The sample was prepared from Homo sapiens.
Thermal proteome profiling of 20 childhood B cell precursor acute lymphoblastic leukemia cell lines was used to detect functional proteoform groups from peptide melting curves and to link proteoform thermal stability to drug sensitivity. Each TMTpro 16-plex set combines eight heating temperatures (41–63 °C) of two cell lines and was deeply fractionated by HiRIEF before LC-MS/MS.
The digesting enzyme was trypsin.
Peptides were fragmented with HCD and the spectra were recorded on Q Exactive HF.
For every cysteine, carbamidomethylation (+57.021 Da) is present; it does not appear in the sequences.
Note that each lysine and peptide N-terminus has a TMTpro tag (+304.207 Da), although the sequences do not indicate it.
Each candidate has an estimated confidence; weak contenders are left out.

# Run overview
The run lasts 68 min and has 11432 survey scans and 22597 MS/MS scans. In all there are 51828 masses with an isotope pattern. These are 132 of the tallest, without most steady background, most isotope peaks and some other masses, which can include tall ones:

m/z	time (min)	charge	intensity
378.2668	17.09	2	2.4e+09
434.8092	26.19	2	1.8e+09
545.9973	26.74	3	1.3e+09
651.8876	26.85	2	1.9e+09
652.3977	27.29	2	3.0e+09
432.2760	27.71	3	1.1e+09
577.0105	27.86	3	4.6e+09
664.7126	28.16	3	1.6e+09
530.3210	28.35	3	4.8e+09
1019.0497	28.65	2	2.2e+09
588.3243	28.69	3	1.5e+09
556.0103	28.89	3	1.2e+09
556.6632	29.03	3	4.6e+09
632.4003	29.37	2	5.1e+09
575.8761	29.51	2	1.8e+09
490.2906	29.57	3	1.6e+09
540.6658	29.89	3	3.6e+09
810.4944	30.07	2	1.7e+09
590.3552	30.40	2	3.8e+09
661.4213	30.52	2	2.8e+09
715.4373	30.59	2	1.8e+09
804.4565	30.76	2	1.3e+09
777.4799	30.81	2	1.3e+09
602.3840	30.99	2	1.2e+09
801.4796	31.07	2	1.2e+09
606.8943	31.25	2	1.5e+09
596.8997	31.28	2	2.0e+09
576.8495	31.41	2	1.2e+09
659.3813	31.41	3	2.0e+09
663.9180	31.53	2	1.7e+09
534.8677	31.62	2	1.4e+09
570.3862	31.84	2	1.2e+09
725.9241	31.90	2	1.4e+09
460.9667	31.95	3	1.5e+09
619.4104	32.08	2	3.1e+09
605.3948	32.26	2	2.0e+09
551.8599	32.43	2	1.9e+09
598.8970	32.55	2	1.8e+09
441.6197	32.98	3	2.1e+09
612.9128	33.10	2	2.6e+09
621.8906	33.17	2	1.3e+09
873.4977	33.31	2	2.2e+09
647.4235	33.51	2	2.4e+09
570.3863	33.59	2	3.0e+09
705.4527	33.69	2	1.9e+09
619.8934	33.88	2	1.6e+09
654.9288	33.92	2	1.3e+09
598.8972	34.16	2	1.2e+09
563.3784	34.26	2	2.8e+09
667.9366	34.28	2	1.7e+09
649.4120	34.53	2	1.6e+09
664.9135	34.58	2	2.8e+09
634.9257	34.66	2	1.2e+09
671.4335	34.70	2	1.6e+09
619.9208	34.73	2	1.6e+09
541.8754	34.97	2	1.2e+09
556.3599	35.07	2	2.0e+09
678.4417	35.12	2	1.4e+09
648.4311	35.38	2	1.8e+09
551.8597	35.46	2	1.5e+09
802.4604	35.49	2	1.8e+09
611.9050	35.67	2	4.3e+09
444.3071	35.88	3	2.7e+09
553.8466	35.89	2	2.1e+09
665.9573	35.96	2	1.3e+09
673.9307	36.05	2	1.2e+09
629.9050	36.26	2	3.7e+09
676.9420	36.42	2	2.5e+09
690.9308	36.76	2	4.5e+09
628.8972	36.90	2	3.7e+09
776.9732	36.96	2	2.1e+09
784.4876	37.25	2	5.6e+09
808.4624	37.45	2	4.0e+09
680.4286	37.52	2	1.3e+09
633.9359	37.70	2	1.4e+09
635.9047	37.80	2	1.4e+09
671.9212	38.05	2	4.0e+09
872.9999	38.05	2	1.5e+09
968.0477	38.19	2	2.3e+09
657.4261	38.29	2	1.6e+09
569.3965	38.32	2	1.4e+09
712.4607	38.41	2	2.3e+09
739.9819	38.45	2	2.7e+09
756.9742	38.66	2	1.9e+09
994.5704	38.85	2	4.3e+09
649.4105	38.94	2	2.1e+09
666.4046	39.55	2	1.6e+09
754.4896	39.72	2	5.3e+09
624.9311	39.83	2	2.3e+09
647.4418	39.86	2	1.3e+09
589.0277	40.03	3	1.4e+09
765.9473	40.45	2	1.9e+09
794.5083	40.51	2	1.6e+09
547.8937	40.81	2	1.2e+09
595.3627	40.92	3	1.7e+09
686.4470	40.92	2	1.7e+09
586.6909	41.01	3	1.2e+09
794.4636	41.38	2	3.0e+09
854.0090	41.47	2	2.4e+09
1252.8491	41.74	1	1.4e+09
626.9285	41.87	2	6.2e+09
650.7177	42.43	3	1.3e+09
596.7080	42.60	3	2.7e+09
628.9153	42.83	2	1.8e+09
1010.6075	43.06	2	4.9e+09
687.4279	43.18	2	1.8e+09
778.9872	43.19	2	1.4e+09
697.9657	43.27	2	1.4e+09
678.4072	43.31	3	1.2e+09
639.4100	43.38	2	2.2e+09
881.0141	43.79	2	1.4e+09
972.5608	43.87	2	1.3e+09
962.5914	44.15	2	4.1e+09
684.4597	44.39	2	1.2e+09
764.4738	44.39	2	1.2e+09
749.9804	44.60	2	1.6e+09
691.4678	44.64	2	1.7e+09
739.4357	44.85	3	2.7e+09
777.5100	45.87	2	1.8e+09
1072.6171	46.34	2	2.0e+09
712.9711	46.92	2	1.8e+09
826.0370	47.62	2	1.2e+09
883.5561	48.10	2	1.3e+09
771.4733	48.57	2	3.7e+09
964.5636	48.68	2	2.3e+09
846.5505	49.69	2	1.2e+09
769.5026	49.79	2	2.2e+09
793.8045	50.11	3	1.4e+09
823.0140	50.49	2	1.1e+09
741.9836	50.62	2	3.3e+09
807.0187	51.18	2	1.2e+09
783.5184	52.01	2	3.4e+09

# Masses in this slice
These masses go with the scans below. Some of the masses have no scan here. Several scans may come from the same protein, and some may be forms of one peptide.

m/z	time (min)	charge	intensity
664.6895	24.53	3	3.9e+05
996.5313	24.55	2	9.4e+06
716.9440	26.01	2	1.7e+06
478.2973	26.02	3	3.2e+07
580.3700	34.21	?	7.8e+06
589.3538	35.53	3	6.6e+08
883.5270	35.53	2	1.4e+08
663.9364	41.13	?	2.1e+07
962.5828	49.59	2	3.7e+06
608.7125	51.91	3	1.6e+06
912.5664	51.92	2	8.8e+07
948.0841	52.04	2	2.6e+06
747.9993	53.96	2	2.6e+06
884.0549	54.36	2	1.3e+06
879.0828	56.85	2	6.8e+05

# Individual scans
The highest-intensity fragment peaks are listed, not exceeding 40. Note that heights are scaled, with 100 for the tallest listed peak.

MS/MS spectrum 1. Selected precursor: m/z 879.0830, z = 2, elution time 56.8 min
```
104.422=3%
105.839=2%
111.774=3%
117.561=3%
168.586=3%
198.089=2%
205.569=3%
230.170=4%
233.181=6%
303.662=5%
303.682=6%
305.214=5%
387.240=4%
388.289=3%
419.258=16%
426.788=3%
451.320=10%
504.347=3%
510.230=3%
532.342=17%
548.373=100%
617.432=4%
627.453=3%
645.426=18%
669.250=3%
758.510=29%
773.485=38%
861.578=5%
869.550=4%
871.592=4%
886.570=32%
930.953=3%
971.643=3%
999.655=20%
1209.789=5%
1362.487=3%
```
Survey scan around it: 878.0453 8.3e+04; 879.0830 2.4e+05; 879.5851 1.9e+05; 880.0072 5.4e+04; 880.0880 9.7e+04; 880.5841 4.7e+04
Interpretation: NLLQLLPIPK - 99%
Source protein: Ligand-dependent nuclear receptor-interacting factor 1 (LRIF1, Q5T3J3)
Ion assignments:
- whole tag, 305.214
- b1, 419.258
- y1, 451.320
- a2, 504.347
- b2, 532.342
- y2, 548.373
- a3, 617.432
- b3, 645.426
- y4, 758.510
- b4, 773.485
- b5-NH3, 869.550
- y5, 871.592
- b5, 886.570
- b6, 999.655
- b8, 1209.789

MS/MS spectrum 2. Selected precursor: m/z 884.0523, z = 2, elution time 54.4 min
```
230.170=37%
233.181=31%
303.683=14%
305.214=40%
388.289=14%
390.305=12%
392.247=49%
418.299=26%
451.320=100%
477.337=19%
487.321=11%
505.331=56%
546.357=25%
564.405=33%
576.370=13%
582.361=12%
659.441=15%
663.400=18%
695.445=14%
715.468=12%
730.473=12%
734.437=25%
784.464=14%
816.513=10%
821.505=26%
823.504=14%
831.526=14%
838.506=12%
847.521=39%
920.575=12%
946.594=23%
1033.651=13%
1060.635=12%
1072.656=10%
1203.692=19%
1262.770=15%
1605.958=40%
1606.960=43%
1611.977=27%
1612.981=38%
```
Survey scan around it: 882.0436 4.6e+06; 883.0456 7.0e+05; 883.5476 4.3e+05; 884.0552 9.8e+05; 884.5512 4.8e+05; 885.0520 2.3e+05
Interpretation: LQIATLLQMK - 75%; LQIATLQLMK - 15%
Source protein: Protein Spindly (SPDL1, Q96EA4), if the peptide is right
Ion assignments under the best match:
- whole tag, 305.214
- a1, 390.305
- b1, 418.299
- y1, 451.320
- b2, 546.357
- y2, 582.361
- b3, 659.441
- b4, 730.473
- y4, 823.504
- b5, 831.526

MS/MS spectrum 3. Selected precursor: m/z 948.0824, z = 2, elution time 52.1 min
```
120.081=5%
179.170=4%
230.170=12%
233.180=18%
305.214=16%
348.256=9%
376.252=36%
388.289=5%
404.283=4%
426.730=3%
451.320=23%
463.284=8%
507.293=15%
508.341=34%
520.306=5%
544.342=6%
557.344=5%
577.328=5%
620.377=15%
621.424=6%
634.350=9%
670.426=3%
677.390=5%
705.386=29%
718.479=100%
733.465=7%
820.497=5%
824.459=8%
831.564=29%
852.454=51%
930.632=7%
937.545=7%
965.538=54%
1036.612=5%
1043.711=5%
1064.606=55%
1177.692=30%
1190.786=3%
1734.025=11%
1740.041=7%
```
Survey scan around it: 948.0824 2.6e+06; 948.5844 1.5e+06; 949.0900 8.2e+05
Interpretation: ASGGGAFLVLPLGK - 99%
Source protein: Coronin-1A (CORO1A, P31146)
Ion assignments:
- immonium F, 120.081
- whole tag, 305.214
- a1, 348.256
- b1, 376.252
- y1, 451.320
- b2, 463.284
- y2, 508.341
- b3, 520.306
- b4, 577.328
- y3, 621.424
- b5, 634.350
- a6, 677.390
- b6, 705.386
- y4, 718.479
- a7, 824.459
- y5, 831.564
- b7, 852.454
- y6, 930.632
- a8, 937.545
- b8, 965.538
- a9, 1036.612
- y7, 1043.711
- b9, 1064.606
- b10, 1177.692
- y8, 1190.786

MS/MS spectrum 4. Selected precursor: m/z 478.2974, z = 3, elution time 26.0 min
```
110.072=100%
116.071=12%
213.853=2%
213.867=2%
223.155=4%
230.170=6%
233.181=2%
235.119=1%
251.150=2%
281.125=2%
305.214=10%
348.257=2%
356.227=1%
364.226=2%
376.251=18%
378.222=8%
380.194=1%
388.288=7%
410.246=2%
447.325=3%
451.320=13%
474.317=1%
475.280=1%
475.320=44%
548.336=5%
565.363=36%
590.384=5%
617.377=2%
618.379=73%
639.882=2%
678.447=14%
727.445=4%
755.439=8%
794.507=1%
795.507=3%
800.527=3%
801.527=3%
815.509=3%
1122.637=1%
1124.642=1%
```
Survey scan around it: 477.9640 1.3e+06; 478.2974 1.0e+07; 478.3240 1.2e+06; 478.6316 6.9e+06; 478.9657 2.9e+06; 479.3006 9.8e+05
Interpretation: AVE[+14.0157]HINK - 90%
Source protein: Alpha-enolase (ENO1, P06733)
Ion assignments:
- immonium H, 110.072
- int HI-CO, 223.155
- int HI, 251.150
- int E[+14.0157]H, 281.125
- whole tag, 305.214
- a1, 348.257
- b1, 376.251
- b4 2+, 378.222
- int VE[+14.0157]H, 380.194
- a2, 447.325
- y1, 451.320
- b2, 475.320
- y2-NH3, 548.336
- y2, 565.363
- a3, 590.384
- b3, 618.379
- y3, 678.447
- a4, 727.445
- b4, 755.439
- y4, 815.509

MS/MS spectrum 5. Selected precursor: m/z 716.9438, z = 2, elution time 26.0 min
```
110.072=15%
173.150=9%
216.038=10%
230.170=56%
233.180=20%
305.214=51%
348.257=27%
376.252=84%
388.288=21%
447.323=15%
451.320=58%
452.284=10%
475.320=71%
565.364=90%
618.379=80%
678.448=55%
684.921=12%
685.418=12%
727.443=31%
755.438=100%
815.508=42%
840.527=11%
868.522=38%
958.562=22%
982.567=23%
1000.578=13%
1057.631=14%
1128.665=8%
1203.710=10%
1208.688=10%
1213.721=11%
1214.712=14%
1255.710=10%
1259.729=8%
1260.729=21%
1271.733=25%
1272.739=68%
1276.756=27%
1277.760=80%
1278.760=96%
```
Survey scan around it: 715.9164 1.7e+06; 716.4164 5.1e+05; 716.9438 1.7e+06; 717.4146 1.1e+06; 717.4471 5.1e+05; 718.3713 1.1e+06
Same neutral mass as scan 4, in a different charge state and at about the same time. Shared peaks include scan 4's b1, b2, b3, b4, y1, y2, y3 and y4.
Interpretation: AVE[+14.0157]HINK - 90%
Source protein: Alpha-enolase (ENO1, P06733)
Ion assignments:
- immonium H, 110.072
- whole tag, 305.214
- a1, 348.257
- b1, 376.252
- a2, 447.323
- y1, 451.320
- b2, 475.320
- y2, 565.364
- b3, 618.379
- y3, 678.448
- a4, 727.443
- b4, 755.438
- y4, 815.508
- a5, 840.527
- b5, 868.522
- y5, 958.562
- b6, 982.567
- y6, 1057.631

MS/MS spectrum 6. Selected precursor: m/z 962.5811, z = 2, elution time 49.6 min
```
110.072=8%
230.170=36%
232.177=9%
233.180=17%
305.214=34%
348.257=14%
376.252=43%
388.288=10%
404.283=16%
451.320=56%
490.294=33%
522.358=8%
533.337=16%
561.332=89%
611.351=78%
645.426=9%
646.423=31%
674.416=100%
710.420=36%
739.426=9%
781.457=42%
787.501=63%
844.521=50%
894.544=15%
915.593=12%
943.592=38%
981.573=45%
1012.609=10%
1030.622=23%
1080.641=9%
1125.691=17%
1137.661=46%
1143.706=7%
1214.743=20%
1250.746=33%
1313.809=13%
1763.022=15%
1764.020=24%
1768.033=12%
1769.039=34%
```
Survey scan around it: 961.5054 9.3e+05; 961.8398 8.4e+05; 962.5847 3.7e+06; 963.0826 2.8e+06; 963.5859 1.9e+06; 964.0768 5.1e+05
Interpretation: ANAILGVSLAVCK - 99%
Source protein: Alpha-enolase (ENO1, P06733) (or a close relative)
Ion assignments:
- whole tag, 305.214
- a1, 348.257
- b1, 376.252
- y1, 451.320
- b2, 490.294
- a3, 533.337
- b3, 561.332
- y2, 611.351
- a4, 646.423
- b4, 674.416
- y3, 710.420
- y4, 781.457
- b5, 787.501
- b6, 844.521
- y5, 894.544
- a7, 915.593
- b7, 943.592
- y6, 981.573
- b8-H2O, 1012.609
- b8, 1030.622
- y7, 1080.641
- b9-H2O, 1125.691
- y8, 1137.661
- b9, 1143.706
- b10, 1214.743
- y9, 1250.746
- b11, 1313.809

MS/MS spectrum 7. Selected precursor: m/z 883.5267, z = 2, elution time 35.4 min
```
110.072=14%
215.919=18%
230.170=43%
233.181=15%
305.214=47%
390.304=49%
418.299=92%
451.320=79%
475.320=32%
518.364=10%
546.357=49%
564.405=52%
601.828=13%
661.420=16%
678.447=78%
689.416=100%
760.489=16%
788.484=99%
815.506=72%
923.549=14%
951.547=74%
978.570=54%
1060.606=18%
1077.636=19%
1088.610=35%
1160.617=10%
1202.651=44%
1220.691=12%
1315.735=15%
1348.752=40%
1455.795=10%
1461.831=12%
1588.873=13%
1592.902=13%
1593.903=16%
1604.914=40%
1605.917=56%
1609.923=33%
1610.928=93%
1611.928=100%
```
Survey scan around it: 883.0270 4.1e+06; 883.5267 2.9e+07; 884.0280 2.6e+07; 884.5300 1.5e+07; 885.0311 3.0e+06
Interpretation: IGAE[+14.0157]VYHNLK - 90%
Source protein: Alpha-enolase (ENO1, P06733)
Ion assignments:
- immonium H, 110.072
- whole tag, 305.214
- a1, 390.304
- b1, 418.299
- y1, 451.320
- b2, 475.320
- a3, 518.364
- b3, 546.357
- y2, 564.405
- b8 2+, 601.828
- y3-NH3, 661.420
- y3, 678.447
- b4, 689.416
- a5, 760.489
- b5, 788.484
- y4, 815.506
- a6, 923.549
- b6, 951.547
- y5, 978.570
- y6-NH3, 1060.606
- y6, 1077.636
- b7, 1088.610
- b8, 1202.651
- y7, 1220.691
- b9, 1315.735
- y9, 1348.752

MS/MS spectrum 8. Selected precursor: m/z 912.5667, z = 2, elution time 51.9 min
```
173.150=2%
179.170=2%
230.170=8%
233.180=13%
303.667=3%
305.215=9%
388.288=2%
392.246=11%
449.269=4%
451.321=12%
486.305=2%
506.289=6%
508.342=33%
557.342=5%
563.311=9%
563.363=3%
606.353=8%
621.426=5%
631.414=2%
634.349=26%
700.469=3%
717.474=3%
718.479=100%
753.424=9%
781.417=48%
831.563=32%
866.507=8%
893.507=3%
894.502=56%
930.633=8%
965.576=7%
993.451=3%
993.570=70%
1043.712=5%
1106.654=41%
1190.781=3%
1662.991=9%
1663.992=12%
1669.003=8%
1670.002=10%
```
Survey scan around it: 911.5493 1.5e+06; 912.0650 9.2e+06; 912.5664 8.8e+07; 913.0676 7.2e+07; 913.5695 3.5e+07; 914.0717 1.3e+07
Relative to scan 3, this peptide measures about 71.03 Da lighter. Shared peaks include that scan's y1, y2, y3, y4, y5, y6, y7 and y8. Shifted by that mass: that scan's b2 to 392.246 (b1 here), b3 to 449.269 (b2 here), b4 to 506.289 (b3 here), b5 to 563.311 (b4 here), b6 to 634.349 (b5 here).
Interpretation: SGGGAFLVLPLGK - 99%
Source protein: Coronin-1A (CORO1A, P31146)
Ion assignments:
- whole tag, 305.215
- b1, 392.246
- b2, 449.269
- y1, 451.321
- b3, 506.289
- y2, 508.342
- b4, 563.311
- a5, 606.353
- y3, 621.426
- y9 2+, 631.414
- b5, 634.349
- y4-H2O, 700.469
- y4, 718.479
- a6, 753.424
- b6, 781.417
- y5, 831.563
- a7, 866.507
- b7, 894.502
- y6, 930.633
- a8, 965.576
- b8, 993.570
- y7, 1043.712
- b9, 1106.654
- y8, 1190.781

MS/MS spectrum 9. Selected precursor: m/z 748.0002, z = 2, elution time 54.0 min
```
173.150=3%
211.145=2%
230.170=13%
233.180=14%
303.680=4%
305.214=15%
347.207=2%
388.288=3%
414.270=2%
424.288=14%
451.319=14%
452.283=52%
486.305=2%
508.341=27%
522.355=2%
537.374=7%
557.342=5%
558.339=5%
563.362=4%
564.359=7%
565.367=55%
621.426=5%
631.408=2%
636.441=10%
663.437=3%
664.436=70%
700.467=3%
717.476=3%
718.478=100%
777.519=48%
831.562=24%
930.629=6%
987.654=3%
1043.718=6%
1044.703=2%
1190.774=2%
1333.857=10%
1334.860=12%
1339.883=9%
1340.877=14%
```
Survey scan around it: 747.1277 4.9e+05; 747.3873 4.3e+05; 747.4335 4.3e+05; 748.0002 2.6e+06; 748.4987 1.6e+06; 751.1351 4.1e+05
Against scan 8, the neutral mass is about 329.13 Da lighter. Recurring here: scan 8's y1, y2, y3, y4, y5, y6 and y7. Shifted by that mass: scan 8's b6 to 452.283 (b1 here), b7 to 565.367 (b2 here), b8 to 664.436 (b3 here), b9 to 777.519 (b4 here).
Interpretation: FLVLPLGK - 99%
Source protein: Coronin-1A (CORO1A, P31146)
Ion assignments:
- int LP, 211.145
- whole tag, 305.214
- a1, 424.288
- y1, 451.319
- b1, 452.283
- y2, 508.341
- a2, 537.374
- b2, 565.367
- y3, 621.426
- a3, 636.441
- b3, 664.436
- y4-H2O, 700.467
- y4, 718.478
- b4, 777.519
- y5, 831.562
- y6, 930.629
- b6, 987.654
- y7, 1043.718

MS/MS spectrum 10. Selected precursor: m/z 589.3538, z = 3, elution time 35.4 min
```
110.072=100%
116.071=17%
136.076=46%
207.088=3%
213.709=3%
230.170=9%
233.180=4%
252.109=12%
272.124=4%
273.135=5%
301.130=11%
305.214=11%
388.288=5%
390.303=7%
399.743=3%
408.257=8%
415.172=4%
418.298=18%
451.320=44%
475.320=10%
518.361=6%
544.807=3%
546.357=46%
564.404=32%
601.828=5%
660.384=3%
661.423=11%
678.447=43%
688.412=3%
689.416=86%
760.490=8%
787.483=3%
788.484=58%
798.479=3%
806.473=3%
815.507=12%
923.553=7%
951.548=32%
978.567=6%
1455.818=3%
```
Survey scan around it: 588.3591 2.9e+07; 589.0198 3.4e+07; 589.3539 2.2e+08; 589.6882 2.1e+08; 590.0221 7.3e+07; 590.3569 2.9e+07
Same neutral mass as scan 7, in a different charge state and at about the same time. Recurring here: that scan's b5, b6, b8 2+, y1, y2, y3, y4 and y5.
Interpretation: IGAE[+14.0157]VYHNLK - 90%
Source protein: Alpha-enolase (ENO1, P06733)
Ion assignments:
- immonium H, 110.072
- immonium Y, 136.076
- int HN, 252.109
- int GAE[+14.0157], 272.124
- int YH-CO, 273.135
- int YH, 301.130
- whole tag, 305.214
- a1, 390.303
- y4-NH3 2+, 399.743
- y4 2+, 408.257
- int YHN, 415.172
- b1, 418.298
- y1, 451.320
- b2, 475.320
- a3, 518.361
- b7 2+, 544.807
- b3, 546.357
- y2, 564.404
- b8 2+, 601.828
- y3-NH3, 661.423
- y3, 678.447
- b4, 689.416
- a5, 760.490
- b5, 788.484
- y4-NH3, 798.479
- y4, 815.507
- a6, 923.553
- b6, 951.548
- y5, 978.567

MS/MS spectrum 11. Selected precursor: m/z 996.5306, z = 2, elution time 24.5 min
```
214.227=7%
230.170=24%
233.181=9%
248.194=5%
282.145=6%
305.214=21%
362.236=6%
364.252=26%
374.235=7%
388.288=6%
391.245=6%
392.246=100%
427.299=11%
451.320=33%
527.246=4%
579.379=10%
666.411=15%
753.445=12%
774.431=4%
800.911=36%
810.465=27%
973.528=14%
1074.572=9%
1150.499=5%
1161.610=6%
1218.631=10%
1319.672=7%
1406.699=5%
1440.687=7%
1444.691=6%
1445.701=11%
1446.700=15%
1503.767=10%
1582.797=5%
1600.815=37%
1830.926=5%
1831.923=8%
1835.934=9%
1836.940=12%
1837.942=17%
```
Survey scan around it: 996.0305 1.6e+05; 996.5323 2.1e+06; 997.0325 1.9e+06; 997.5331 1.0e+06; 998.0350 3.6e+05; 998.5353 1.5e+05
Interpretation: SPPSTGSTYGSSQK - 99%
Source protein: Thyroid hormone receptor-associated protein 3 (THRAP3, Q9Y2W1)
Ion assignments:
- int PPS, 282.145
- whole tag, 305.214
- a1, 364.252
- b1, 392.246
- y1, 451.320
- int PPSTGS, 527.246
- y2, 579.379
- y3, 666.411
- y4, 753.445
- b5, 774.431
- y13 2+, 800.911
- y5, 810.465
- y6, 973.528
- y7, 1074.572
- y8, 1161.610
- y9, 1218.631
- y10, 1319.672
- y11, 1406.699
- y12, 1503.767
- y13-H2O, 1582.797
- y13, 1600.815

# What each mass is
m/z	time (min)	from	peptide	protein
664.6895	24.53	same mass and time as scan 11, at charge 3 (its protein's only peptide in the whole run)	SPPSTGSTYGSSQK	THRAP3 (rests on one peptide)
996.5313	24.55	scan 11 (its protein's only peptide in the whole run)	SPPSTGSTYGSSQK	THRAP3 (rests on one peptide)
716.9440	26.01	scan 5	AVE[+14.0157]HINK	ENO1
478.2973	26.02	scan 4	AVE[+14.0157]HINK	ENO1
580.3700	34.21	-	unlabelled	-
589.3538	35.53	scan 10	IGAE[+14.0157]VYHNLK	ENO1
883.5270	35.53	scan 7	IGAE[+14.0157]VYHNLK	ENO1
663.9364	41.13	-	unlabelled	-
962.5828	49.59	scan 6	ANAILGVSLAVCK	ENO1 (or a close relative)
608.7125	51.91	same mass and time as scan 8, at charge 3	SGGGAFLVLPLGK	CORO1A
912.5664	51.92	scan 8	SGGGAFLVLPLGK	CORO1A
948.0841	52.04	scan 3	ASGGGAFLVLPLGK	CORO1A
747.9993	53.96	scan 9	FLVLPLGK	CORO1A
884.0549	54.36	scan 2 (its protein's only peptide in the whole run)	LQIATLLQMK (uncertain)	SPDL1, if the peptide is right (rests on one peptide)
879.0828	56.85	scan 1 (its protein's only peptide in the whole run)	NLLQLLPIPK	LRIF1 (rests on one peptide)

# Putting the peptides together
- Scans 3, 8 and 9: 3 peptides of Coronin-1A (CORO1A, P31146). These scans cover residues 53-66 of its 461 residues.
- Scans 4, 5, 6, 7 and 10: 3 peptides of Alpha-enolase (ENO1, P06733). These scans cover residues 65-71, 108-120 and 184-193 of its 434 residues. 1 of the peptides could also come from a close relative.